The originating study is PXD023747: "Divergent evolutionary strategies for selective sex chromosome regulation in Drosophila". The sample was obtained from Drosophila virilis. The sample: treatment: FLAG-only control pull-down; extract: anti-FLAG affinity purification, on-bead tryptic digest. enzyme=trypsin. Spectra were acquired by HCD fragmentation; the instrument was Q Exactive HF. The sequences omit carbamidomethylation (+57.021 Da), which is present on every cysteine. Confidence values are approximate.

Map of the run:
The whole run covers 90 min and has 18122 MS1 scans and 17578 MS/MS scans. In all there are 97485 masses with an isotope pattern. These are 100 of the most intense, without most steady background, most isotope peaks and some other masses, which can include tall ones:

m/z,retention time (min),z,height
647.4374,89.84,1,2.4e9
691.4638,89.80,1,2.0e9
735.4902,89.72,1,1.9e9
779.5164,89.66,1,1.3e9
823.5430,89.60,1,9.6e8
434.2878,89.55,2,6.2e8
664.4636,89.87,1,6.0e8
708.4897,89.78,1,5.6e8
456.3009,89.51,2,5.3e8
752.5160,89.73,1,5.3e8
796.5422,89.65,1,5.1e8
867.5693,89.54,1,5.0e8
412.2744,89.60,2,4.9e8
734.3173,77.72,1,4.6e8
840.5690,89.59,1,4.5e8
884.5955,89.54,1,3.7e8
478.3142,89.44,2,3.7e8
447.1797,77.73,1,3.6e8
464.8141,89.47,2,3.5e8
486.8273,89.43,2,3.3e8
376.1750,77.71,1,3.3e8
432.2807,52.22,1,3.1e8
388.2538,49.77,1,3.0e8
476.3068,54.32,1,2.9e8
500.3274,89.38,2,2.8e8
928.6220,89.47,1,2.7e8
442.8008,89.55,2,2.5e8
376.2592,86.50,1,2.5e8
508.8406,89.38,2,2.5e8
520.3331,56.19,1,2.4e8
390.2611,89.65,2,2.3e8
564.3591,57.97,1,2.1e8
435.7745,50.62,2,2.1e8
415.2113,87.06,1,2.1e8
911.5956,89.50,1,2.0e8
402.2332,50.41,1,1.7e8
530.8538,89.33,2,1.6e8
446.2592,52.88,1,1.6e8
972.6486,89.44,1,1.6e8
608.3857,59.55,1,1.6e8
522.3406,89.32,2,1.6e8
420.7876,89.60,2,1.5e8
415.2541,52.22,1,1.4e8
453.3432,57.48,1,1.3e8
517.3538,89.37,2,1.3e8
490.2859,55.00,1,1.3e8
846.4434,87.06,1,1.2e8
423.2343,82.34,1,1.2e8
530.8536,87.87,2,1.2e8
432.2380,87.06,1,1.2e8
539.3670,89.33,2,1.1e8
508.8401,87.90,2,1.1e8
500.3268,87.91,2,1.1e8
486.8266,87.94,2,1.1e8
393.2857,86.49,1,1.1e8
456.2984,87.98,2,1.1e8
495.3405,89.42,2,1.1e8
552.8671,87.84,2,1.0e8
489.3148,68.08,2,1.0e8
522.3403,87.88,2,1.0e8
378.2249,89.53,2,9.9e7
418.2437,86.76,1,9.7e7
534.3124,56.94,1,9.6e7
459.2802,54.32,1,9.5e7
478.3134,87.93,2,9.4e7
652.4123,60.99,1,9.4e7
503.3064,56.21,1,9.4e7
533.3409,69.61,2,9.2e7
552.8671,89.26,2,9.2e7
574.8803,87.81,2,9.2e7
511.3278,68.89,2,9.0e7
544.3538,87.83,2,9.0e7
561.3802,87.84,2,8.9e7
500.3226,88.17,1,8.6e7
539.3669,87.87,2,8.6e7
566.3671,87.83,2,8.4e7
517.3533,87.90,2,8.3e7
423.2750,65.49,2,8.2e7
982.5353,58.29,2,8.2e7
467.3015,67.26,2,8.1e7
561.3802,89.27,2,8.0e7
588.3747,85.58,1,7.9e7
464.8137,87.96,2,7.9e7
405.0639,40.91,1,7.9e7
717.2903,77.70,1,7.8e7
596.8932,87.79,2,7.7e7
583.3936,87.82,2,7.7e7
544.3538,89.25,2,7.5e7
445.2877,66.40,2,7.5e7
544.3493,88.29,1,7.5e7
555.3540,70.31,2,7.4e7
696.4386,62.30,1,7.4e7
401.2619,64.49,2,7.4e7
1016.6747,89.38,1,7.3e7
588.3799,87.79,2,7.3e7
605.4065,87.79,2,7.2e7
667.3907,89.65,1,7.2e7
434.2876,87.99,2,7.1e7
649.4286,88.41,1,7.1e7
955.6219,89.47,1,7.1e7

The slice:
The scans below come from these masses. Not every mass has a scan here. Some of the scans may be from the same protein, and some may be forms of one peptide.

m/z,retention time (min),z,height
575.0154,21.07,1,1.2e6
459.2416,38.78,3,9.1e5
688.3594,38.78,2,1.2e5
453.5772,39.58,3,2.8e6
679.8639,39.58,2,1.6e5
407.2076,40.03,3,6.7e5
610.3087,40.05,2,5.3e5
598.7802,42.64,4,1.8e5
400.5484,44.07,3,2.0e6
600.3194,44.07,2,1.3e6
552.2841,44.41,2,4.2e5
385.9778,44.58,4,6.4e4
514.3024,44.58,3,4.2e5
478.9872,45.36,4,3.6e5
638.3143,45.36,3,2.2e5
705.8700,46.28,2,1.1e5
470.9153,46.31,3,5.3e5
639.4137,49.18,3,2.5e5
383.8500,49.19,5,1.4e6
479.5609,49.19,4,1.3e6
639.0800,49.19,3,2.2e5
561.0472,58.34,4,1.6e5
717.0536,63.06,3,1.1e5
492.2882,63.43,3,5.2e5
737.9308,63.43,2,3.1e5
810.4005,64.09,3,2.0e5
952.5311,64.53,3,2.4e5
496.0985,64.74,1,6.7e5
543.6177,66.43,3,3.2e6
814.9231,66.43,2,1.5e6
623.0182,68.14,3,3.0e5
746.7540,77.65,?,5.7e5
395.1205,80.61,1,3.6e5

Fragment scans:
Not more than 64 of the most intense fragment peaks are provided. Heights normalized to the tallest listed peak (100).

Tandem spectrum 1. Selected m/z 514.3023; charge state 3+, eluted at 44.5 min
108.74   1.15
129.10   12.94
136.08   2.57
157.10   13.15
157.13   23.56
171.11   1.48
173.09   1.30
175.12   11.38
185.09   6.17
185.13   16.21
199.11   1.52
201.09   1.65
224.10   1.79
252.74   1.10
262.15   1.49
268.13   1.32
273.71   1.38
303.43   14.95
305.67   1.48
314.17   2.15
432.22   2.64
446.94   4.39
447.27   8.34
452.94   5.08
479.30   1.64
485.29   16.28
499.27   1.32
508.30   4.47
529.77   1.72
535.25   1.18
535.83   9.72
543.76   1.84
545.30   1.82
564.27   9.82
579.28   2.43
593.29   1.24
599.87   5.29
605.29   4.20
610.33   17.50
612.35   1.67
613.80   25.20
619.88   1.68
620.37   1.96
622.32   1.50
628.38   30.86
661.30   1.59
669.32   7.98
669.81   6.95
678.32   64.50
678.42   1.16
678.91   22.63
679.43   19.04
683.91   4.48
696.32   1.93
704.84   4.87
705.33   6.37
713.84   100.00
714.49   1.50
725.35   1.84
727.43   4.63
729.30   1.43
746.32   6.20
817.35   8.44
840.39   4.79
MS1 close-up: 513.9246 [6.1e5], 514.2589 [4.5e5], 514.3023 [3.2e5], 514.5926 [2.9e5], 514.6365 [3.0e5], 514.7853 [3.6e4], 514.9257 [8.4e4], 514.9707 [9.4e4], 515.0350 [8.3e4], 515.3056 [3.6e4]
ID: SPTGKNTLLLQGRR
Confidence: fairly confident, 90%
Source protein: Large ribosomal subunit protein eL18 (Dvir\GJ13360, B4LI71)
Fragment ions:
a2 157.10
y1 175.12
b2 185.09
b3-H2O 268.13
y12^3 452.94
y13^3 485.29
y4-NH3 499.27
precursor-H2O^3 508.30
y9^2 535.83
y10^2 599.87
y5-NH3 612.35
y11-NH3^2 619.88
y11-NH3^2 iso1 620.37
y11^2 628.38
b7-NH3 669.32
y12^2 678.91
b13^2 683.91
y13^2 727.43

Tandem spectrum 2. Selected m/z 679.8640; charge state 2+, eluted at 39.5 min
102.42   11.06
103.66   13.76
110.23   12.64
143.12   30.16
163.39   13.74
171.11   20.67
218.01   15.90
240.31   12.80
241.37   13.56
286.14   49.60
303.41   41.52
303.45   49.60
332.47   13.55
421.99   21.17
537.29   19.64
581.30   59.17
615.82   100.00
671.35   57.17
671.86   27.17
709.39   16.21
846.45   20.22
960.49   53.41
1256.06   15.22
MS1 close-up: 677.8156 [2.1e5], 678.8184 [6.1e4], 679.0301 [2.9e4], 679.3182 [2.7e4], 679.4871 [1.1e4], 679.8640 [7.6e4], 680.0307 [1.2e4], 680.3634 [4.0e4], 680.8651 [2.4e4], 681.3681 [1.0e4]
ID: GIDINHKYDRK
Confidence: confident, 99%
Source protein: Large ribosomal subunit protein eL18 (Dvir\GJ13360, B4LI71)
Fragment ions:
a2 143.12
b2 171.11
b3 286.14
y8^2 537.29
y4 581.30
precursor-NH3^2 671.35
y5 709.39
y6 846.45
y7 960.49

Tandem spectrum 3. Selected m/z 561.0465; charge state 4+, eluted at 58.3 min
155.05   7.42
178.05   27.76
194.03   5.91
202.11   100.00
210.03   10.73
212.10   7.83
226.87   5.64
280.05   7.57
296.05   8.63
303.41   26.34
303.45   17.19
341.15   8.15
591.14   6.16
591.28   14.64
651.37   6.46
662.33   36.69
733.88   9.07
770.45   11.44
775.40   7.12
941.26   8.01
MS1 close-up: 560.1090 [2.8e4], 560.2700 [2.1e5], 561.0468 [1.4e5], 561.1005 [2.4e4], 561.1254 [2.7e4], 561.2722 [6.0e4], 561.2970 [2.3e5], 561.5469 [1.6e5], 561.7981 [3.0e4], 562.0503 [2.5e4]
ID: KKVWLDPNEINEIANTNSR
Confidence: tentative, 60%
Source protein: Ribosomal protein L19 (Dvir\GJ22263, B4LL16), if the peptide is right
Fragment ions:
internal PNE 341.15
y5 591.28
y6 662.33
b12^2 733.88
b6 770.45
y7 775.40

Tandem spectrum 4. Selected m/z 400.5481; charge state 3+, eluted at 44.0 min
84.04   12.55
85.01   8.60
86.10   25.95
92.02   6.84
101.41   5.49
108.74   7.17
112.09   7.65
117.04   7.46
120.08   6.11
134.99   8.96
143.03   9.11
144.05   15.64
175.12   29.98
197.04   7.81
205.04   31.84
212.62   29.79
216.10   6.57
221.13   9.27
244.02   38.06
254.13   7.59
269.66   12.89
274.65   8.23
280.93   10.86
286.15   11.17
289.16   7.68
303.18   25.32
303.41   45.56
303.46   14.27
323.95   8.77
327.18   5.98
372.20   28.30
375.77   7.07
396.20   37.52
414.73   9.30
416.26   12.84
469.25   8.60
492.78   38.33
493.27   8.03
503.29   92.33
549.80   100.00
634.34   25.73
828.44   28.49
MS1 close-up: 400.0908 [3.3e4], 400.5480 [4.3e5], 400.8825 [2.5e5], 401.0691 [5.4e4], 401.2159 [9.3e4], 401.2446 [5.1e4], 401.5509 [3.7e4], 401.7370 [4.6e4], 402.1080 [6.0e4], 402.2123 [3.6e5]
ID: TNRPPMSLQR
Confidence: confident, 99%
Source protein: Large ribosomal subunit protein eL18 (Dvir\GJ13360, B4LI71)
Fragment ions:
imm. Q-NH3 84.04
imm. L/I 86.10
imm. R-NH3 112.09
y1 175.12
b2 216.10
b5-H2O^2 274.65
y2-NH3 286.15
y2 303.18
b3 372.20
y7^2 414.73
y3 416.26
b4 469.25
y8^2 492.78
y4 503.29
y9^2 549.80
y5 634.34
y7 828.44

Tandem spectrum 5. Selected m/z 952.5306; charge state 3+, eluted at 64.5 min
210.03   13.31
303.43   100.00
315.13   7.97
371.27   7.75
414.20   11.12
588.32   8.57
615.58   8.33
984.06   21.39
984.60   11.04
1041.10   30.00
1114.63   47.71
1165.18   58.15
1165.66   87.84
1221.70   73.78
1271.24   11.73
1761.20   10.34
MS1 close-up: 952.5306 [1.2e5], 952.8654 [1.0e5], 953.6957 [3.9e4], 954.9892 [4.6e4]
ID: AGGEVLTFDQLALRSPTGKNTLLLQGR
Confidence: tentative, 60%
Source protein: Large ribosomal subunit protein eL18 (Dvir\GJ13360, B4LI71), if the peptide is right
Fragment ions:
b4 315.13
b5 414.20
y19^2 1041.10
y20^2 1114.63
y22^2 1221.70
y23^2 1271.24

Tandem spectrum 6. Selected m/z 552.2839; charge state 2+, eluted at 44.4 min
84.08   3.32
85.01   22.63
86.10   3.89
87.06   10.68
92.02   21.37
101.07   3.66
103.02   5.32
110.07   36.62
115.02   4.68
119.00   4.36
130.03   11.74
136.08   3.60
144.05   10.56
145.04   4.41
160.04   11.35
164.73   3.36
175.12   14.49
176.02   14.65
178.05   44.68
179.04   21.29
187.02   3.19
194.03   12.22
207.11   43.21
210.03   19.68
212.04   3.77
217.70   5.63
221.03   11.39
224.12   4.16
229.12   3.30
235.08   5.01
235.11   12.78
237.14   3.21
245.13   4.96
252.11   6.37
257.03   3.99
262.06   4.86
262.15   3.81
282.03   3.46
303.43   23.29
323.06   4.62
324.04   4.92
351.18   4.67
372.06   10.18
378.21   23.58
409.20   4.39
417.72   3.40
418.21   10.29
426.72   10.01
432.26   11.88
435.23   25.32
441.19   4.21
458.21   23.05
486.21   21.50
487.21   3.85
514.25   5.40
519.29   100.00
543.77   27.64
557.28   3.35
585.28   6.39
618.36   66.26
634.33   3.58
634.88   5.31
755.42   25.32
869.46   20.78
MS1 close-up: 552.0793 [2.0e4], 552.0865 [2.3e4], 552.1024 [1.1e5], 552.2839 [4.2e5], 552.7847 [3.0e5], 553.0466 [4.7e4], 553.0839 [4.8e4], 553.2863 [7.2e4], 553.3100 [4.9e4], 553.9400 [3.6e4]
ID: SFNHVSGLSR
Confidence: confident, 99%
Source protein: Uncharacterized protein (Dvir\GJ22643, B4LZT7)
Fragment ions:
imm. L/I 86.10
imm. N 87.06
imm. H 110.07
y1 175.12
a2 207.11
internal NH-CO 224.12
b2 235.11
internal HV 237.14
y2-NH3 245.13
internal NH 252.11
y2 262.15
internal NHV 351.18
y7^2 378.21
y8-NH3^2 426.72
y4 432.26
y8^2 435.23
a4 458.21
b4 486.21
y5 519.29
precursor-NH3^2 543.77
a5 557.28
b5 585.28
y6 618.36
y7 755.42
y8 869.46

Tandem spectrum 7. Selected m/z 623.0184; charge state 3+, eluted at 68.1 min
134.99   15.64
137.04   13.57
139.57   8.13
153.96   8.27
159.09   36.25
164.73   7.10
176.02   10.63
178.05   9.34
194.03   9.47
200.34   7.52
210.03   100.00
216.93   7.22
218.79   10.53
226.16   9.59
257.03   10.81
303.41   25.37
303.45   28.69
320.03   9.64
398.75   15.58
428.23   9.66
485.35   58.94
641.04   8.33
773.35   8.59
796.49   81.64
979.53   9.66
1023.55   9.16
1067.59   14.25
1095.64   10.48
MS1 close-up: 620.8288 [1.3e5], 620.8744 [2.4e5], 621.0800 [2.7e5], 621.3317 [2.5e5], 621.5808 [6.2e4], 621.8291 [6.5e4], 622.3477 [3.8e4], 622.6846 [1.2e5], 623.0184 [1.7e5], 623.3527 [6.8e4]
ID: AGLWETLGELPVDPKLK as its M+1 isotope
Confidence: fairly confident, 90%
Source protein: Uncharacterized protein (Dvir\GJ22643, B4LZT7)
Fragment ions:
imm. W 159.09
y7^2 398.75
b4 428.23
y4 485.35
y7 796.49
y10 1095.64

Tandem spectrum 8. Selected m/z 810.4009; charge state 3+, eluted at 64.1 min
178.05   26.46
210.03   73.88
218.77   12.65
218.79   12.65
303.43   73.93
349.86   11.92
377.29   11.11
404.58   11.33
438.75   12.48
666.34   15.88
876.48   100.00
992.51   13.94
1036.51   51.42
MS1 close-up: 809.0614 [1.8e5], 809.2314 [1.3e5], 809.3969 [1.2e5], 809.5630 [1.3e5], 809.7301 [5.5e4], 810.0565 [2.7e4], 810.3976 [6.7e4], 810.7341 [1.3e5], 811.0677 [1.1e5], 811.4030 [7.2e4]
ID: ASDTLKTFQCQLCPIAFATEK
Confidence: tentative, 60%
Source protein: Uncharacterized protein (Dvir\GJ22643, B4LZT7), if the peptide is right
Fragment ions:
y8^2 438.75
y6 666.34
y8 876.48
b9 992.51
y9 1036.51

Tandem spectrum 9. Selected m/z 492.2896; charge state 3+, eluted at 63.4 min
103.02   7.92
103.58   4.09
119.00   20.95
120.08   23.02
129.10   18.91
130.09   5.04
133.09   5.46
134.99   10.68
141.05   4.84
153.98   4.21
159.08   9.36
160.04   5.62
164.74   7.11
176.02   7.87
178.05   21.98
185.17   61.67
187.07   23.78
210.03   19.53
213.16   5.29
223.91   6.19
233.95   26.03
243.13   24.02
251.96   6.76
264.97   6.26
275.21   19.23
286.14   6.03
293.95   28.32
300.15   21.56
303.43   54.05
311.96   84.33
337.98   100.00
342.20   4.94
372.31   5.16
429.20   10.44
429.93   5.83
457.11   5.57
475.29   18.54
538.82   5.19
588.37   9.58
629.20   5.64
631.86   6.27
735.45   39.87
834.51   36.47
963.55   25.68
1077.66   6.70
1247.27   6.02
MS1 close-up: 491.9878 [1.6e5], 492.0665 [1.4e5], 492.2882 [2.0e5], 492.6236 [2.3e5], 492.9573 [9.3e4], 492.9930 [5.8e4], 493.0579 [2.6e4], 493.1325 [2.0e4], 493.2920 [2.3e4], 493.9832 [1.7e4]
ID: LVGELEVFLAEKK
Confidence: confident, 99%
Source protein: Uncharacterized protein (Dvir\GJ22643, B4LZT7)
Fragment ions:
imm. F 120.08
y1-H2O 129.10
y1-NH3 130.09
a2 185.17
b2 213.16
y2 275.21
internal GEL 300.15
internal LEV 342.20
internal GELE 429.20
y4 475.29
y9^2 538.82
y5 588.37
y11^2 631.86
y6 735.45
y7 834.51
y8 963.55

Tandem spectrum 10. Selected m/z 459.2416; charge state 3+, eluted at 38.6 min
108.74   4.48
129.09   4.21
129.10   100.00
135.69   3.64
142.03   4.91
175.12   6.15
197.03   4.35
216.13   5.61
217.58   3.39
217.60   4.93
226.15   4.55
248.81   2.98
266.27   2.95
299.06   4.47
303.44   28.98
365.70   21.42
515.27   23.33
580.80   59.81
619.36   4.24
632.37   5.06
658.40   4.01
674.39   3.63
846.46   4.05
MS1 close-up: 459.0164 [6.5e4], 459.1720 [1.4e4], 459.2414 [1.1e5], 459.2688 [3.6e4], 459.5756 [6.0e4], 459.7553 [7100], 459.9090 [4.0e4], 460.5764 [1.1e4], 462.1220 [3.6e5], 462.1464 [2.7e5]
ID: SKMLADQAEARR
Confidence: fairly confident, 85%
Source protein: Ribosomal protein L19 (Dvir\GJ22263, B4LL16)
Fragment ions:
y1 175.12
b2 216.13
y6^2 365.70
y9^2 515.27
y10^2 580.80

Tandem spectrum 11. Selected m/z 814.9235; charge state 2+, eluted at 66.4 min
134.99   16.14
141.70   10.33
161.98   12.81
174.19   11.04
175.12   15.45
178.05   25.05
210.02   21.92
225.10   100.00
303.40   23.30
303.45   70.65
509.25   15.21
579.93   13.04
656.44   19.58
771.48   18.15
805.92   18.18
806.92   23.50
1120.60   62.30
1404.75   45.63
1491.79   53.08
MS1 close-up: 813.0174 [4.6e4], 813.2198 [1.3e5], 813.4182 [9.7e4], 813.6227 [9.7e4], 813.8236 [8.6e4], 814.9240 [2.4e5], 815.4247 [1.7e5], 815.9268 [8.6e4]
ID: HSGNISFDDILAIAR
Confidence: fairly confident, 90%
Source protein: Large ribosomal subunit protein uL11 (Dvir\GJ20445, B4LP07)
Fragment ions:
y1 175.12
b2 225.10
b5 509.25
y6 656.44
y7 771.48
precursor-H2O^2 805.92
y10 1120.60
y13 1404.75
y14 1491.79

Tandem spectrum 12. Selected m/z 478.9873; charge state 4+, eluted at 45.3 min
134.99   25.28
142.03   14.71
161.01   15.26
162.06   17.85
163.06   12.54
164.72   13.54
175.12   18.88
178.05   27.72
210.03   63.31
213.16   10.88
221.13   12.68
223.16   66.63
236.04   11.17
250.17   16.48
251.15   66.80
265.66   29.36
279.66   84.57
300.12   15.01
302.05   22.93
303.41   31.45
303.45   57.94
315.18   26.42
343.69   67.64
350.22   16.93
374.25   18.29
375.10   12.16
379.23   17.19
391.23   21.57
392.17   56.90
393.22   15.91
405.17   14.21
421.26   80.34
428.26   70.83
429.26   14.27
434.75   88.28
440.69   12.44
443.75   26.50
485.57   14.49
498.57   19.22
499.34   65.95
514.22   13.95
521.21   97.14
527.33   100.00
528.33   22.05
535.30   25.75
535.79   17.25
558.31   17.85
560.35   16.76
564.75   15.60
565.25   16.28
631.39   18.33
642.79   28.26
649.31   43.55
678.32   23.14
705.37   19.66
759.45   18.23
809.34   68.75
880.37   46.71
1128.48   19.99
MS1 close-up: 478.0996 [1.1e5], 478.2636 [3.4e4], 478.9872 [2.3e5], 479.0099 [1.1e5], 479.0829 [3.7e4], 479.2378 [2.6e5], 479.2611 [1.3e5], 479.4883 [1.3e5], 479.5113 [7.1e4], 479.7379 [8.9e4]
ID: HLVAHAGVTFACKECGR
Confidence: confident, 99%
Source protein: Uncharacterized protein (Dvir\GJ22643, B4LZT7)
Fragment ions:
y1 175.12
internal LV 213.16
a2 223.16
b2 251.15
b5^2 279.66
b6^2 315.18
b7^2 343.69
b3 350.22
y3 392.17
b8^2 393.22
y6^2 405.17
b4 421.26
b9-H2O^2 434.75
y7^2 440.69
b9^2 443.75
y8^2 514.22
y4 521.21
b5 558.31
y9^2 564.75
y9^2 iso1 565.25
y11^2 642.79
y5 649.31
y12^2 678.32
y6 809.34
y7 880.37
y9 1128.48

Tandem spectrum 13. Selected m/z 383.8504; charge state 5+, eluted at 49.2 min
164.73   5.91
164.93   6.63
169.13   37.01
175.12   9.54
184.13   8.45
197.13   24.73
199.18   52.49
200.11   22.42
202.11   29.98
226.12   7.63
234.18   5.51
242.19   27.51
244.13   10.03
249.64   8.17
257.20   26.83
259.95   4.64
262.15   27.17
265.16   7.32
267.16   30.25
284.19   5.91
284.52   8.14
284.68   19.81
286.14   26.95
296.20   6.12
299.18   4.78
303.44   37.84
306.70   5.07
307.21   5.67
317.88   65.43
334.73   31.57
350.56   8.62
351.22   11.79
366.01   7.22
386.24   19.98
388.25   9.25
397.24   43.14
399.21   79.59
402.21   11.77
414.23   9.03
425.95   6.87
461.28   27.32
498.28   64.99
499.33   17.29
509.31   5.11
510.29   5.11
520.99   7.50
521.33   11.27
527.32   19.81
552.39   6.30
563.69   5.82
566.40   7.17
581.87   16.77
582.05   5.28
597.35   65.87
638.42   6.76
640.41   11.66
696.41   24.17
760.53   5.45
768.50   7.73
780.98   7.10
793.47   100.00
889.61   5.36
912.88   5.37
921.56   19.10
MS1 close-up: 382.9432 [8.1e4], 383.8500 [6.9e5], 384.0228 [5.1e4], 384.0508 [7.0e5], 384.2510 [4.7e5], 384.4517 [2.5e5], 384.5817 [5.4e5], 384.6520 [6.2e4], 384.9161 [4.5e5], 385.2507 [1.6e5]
ID: LIKDGLIIKKPVVVHSR
Confidence: confident, 99%
Source protein: Ribosomal protein L19 (Dvir\GJ22263, B4LL16)
Fragment ions:
b3-H2O^2 169.13
y1 175.12
internal PV 197.13
a2 199.18
y3^2 200.11
internal IK 242.19
internal KD 244.13
y4^2 249.64
internal KK 257.20
y2 262.15
y7^3 265.16
internal DGL 286.14
internal PVV 296.20
y5^2 299.18
y9^3 350.56
y10^3 388.25
y7^2 397.24
y3 399.21
internal IKDG 414.23
y11^3 425.95
y8^2 461.28
y4 498.28
a5 499.33
b5-H2O 509.31
b5-NH3 510.29
y14^3 520.99
y14^3 iso1 521.33
b5 527.32
y15^3 563.69
y10^2 581.87
y5 597.35
y11^2 638.42
b6 640.41
y6 696.41
y14^2 780.98
y7 793.47
y8 921.56

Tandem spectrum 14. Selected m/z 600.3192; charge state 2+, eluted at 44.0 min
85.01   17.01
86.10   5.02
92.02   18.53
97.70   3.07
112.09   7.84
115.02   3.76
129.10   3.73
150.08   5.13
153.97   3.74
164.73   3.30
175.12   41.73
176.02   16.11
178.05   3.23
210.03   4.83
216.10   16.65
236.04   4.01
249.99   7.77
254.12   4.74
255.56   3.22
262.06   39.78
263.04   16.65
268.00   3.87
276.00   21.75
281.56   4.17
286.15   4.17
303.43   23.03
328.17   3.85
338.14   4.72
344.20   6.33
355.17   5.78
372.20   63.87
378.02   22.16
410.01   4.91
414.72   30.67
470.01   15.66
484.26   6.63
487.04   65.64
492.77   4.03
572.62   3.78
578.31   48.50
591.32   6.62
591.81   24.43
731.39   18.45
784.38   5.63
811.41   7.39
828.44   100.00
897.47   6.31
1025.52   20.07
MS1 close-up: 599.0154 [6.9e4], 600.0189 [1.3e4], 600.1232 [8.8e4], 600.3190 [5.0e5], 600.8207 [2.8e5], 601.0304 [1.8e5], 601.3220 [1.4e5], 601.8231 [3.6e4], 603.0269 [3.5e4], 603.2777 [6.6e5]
Same neutral mass as scan 4, at another charge and at about the same time. Recurring here: scan 4's b2, b3, y1, y7, y7^2 and y8^2.
ID: TNRPPMSLQR
Confidence: confident, 99%
Source protein: Large ribosomal subunit protein eL18 (Dvir\GJ13360, B4LI71)
Fragment ions:
imm. L/I 86.10
imm. R-NH3 112.09
y1 175.12
b2 216.10
y2-NH3 286.15
a3 344.20
b3-NH3 355.17
b3 372.20
y7^2 414.72
y8-NH3^2 484.26
y8^2 492.77
precursor-H2O^2 591.32
y6 731.39
b7 784.38
y7-NH3 811.41
y7 828.44
b8 897.47
b9 1025.52

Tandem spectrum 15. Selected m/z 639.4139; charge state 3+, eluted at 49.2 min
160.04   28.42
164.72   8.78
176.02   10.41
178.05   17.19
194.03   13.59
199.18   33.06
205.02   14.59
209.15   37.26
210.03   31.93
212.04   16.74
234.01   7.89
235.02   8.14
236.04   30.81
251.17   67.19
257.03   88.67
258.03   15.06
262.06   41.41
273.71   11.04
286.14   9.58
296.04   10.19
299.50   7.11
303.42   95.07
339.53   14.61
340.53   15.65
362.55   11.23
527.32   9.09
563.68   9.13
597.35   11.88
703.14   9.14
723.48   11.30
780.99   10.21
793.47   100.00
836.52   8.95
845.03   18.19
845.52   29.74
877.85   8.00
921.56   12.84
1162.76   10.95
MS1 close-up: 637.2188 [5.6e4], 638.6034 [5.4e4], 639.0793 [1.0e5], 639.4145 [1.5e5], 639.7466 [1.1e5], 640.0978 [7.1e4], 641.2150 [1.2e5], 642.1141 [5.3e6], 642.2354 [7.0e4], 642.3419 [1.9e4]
ID: LIKDGLIIKKPVVVHSR as its M+1 isotope
Confidence: confident, 99%
Source protein: Ribosomal protein L19 (Dvir\GJ22263, B4LL16)
Fragment ions:
a2 199.18
b5 527.32
y5 597.35
y13^2 723.48
y14^2 780.99
y7 793.47
y15-NH3^2 836.52
y15^2 845.03
y8 921.56
y10 1162.76

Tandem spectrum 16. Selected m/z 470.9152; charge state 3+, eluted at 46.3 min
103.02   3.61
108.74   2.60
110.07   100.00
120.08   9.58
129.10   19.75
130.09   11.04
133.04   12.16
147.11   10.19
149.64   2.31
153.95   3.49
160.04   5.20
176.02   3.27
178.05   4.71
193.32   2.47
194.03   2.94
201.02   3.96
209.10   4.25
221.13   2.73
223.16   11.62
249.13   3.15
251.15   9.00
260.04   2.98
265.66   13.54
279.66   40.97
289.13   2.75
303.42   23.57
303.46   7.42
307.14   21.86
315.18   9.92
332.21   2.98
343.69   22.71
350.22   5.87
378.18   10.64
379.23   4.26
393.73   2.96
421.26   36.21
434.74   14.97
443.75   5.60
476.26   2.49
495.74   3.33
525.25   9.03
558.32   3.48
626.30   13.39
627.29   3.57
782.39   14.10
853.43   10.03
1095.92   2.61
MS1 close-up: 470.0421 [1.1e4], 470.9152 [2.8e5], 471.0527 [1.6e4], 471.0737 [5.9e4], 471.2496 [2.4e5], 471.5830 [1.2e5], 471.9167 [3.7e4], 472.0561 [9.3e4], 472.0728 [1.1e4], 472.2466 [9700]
Compared with scan 12, the neutral mass is about 502.20 Da lighter. Recurring here: that scan's b2, b3, b4, b5^2, b6^2, b7^2 and b9^2. Moved by the same mass: that scan's y5 to 147.11 (y1 here), y6 to 307.14 (y2 here), y7 to 378.18 (y3 here), y9 to 626.30 (y5 here).
ID: HLVAHAGVTFACK
Confidence: confident, 99%
Source protein: Uncharacterized protein (Dvir\GJ22643, B4LZT7)
Fragment ions:
imm. H 110.07
imm. F 120.08
y1-H2O 129.10
y1-NH3 130.09
imm. C(cam) 133.04
y1 147.11
internal AH 209.10
internal TF-CO 221.13
a2 223.16
internal TF 249.13
b2 251.15
b5^2 279.66
y2-H2O 289.13
y2 307.14
b6^2 315.18
b3-H2O 332.21
b7^2 343.69
b3 350.22
y3 378.18
b4 421.26
b9-H2O^2 434.74
b9^2 443.75
y9^2 495.74
y4 525.25
b5 558.32
y5 626.30
y7 782.39
y8 853.43

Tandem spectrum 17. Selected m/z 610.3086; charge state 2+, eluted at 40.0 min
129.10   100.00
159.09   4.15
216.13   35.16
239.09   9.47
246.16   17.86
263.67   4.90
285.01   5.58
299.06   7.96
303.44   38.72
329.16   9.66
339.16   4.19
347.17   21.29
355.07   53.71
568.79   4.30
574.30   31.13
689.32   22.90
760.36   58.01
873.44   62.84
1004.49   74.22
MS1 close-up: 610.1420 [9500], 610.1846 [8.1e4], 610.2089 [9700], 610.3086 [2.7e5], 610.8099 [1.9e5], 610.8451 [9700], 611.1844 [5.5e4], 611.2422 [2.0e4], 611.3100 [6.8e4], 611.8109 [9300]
ID: SKMLADQAEAR
Confidence: confident, 99%
Source protein: Ribosomal protein L19 (Dvir\GJ22263, B4LL16)
Fragment ions:
b2 216.13
y2 246.16
b3-H2O 329.16
b3 347.17
y5 574.30
y6 689.32
y7 760.36
y8 873.44
y9 1004.49

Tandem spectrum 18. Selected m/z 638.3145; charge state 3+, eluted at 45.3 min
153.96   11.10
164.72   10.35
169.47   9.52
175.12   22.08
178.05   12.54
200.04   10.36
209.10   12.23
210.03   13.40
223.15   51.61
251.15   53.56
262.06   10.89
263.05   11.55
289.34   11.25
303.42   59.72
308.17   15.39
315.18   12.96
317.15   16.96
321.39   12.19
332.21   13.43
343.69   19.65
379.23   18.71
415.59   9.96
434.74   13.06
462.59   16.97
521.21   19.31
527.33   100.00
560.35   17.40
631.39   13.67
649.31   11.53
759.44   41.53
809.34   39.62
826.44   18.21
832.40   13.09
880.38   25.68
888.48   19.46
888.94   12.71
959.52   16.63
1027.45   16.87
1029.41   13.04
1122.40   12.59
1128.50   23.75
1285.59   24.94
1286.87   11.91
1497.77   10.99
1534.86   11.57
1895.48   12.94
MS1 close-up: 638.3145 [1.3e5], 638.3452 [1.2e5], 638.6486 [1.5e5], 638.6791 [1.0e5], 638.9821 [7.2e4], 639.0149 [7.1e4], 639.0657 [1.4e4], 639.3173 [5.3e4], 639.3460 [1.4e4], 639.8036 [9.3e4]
Same neutral mass as scan 12, at another charge and at about the same time. Recurring here: scan 12's b6^2, b7^2, y1, y4, y5, y6, y7 and y9.
ID: HLVAHAGVTFACKECGR
Confidence: confident, 99%
Source protein: Uncharacterized protein (Dvir\GJ22643, B4LZT7)
Fragment ions:
y1 175.12
a2 223.15
b2 251.15
internal VAH 308.17
b6^2 315.18
b3-H2O 332.21
b7^2 343.69
b9-H2O^2 434.74
y4 521.21
y5 649.31
y6 809.34
b15-H2O^2 832.40
y7 880.38
y8 1027.45
y9 1128.50

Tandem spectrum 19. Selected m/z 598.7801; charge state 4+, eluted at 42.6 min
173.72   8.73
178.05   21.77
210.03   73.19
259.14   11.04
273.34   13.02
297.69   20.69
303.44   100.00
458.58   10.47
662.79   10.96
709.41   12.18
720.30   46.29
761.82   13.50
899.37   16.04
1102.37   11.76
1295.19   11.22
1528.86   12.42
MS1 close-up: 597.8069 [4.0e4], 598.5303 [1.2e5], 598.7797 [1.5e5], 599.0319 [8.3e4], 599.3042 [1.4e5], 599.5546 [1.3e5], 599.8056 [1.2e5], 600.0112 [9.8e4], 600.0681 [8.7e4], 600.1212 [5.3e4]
ID: not identified

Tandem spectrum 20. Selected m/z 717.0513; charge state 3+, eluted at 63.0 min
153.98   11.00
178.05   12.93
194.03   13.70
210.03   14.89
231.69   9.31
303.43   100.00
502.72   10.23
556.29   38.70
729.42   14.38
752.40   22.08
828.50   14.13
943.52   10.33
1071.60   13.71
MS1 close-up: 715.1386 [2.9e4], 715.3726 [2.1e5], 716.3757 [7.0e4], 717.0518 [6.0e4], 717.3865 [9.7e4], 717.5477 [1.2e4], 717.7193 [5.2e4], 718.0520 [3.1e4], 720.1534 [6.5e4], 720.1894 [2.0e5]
ID: FTAHVPVPTQQDVQEALLR
Confidence: fairly confident, 90%
Source protein: Pre-mRNA-splicing factor ISY1 homolog (Dvir\GJ23062, B4M157)
Fragment ions:
b5 556.29
y6 729.42
b7 752.40
y7 828.50
y8 943.52
y9 1071.60

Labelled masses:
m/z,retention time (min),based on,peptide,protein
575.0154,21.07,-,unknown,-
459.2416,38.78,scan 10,SKMLADQAEARR,Ribosomal protein L19 (B4LL16)
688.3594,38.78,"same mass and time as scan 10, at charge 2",SKMLADQAEARR,Ribosomal protein L19 (B4LL16)
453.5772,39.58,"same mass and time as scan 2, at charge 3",GIDINHKYDRK,Large ribosomal subunit protein eL18 (B4LI71)
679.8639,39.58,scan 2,GIDINHKYDRK,Large ribosomal subunit protein eL18 (B4LI71)
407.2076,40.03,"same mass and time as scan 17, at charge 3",SKMLADQAEAR,Ribosomal protein L19 (B4LL16)
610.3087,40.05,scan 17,SKMLADQAEAR,Ribosomal protein L19 (B4LL16)
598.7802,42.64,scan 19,unknown,-
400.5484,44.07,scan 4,TNRPPMSLQR,Large ribosomal subunit protein eL18 (B4LI71)
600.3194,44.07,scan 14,TNRPPMSLQR,Large ribosomal subunit protein eL18 (B4LI71)
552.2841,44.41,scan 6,SFNHVSGLSR,Uncharacterized protein (B4LZT7)
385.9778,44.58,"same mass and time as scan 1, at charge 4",SPTGKNTLLLQGRR,Large ribosomal subunit protein eL18 (B4LI71)
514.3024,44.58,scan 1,SPTGKNTLLLQGRR,Large ribosomal subunit protein eL18 (B4LI71)
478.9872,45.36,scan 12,HLVAHAGVTFACKECGR,Uncharacterized protein (B4LZT7)
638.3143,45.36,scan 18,HLVAHAGVTFACKECGR,Uncharacterized protein (B4LZT7)
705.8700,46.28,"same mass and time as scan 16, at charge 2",HLVAHAGVTFACK,Uncharacterized protein (B4LZT7)
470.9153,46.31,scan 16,HLVAHAGVTFACK,Uncharacterized protein (B4LZT7)
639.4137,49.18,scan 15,LIKDGLIIKKPVVVHSR as its M+1 isotope,Ribosomal protein L19 (B4LL16)
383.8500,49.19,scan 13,LIKDGLIIKKPVVVHSR,Ribosomal protein L19 (B4LL16)
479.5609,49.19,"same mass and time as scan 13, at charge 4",LIKDGLIIKKPVVVHSR,Ribosomal protein L19 (B4LL16)
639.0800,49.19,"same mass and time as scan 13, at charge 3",LIKDGLIIKKPVVVHSR,Ribosomal protein L19 (B4LL16)
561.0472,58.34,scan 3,KKVWLDPNEINEIANTNSR (uncertain),"Ribosomal protein L19 (B4LL16), if the peptide is right"
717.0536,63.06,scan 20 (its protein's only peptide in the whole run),FTAHVPVPTQQDVQEALLR,Pre-mRNA-splicing factor ISY1 homolog (B4M157) (rests on one peptide)
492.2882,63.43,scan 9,LVGELEVFLAEKK,Uncharacterized protein (B4LZT7)
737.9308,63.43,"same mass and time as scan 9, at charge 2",LVGELEVFLAEKK,Uncharacterized protein (B4LZT7)
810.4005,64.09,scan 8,ASDTLKTFQCQLCPIAFATEK (uncertain),"Uncharacterized protein (B4LZT7), if the peptide is right"
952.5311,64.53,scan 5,AGGEVLTFDQLALRSPTGKNTLLLQGR (uncertain),"Large ribosomal subunit protein eL18 (B4LI71), if the peptide is right"
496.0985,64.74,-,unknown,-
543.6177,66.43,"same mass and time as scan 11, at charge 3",HSGNISFDDILAIAR,Large ribosomal subunit protein uL11 (B4LP07)
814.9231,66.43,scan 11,HSGNISFDDILAIAR,Large ribosomal subunit protein uL11 (B4LP07)
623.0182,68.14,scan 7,AGLWETLGELPVDPKLK as its M+1 isotope,Uncharacterized protein (B4LZT7)
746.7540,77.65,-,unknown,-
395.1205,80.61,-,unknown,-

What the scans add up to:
- Scans 1, 2, 4 and 14: 3 peptides of Large ribosomal subunit protein eL18 (Dvir\GJ13360, B4LI71). These scans cover residues 2-12, 56-65 and 130-143 of its 188 residues. Scan 5 may belong here too.
- Scans 6, 7, 9, 12, 16 and 18: 5 peptides of Uncharacterized protein (Dvir\GJ22643, B4LZT7). These scans cover residues 196-225 and 573-599 of its 636 residues. Scan 8 may belong here too.
- Scans 10, 13, 15 and 17: 3 peptides of Ribosomal protein L19 (Dvir\GJ22263, B4LL16). These scans cover residues 44-60 and 152-163 of its 203 residues. Scan 3 may belong here too.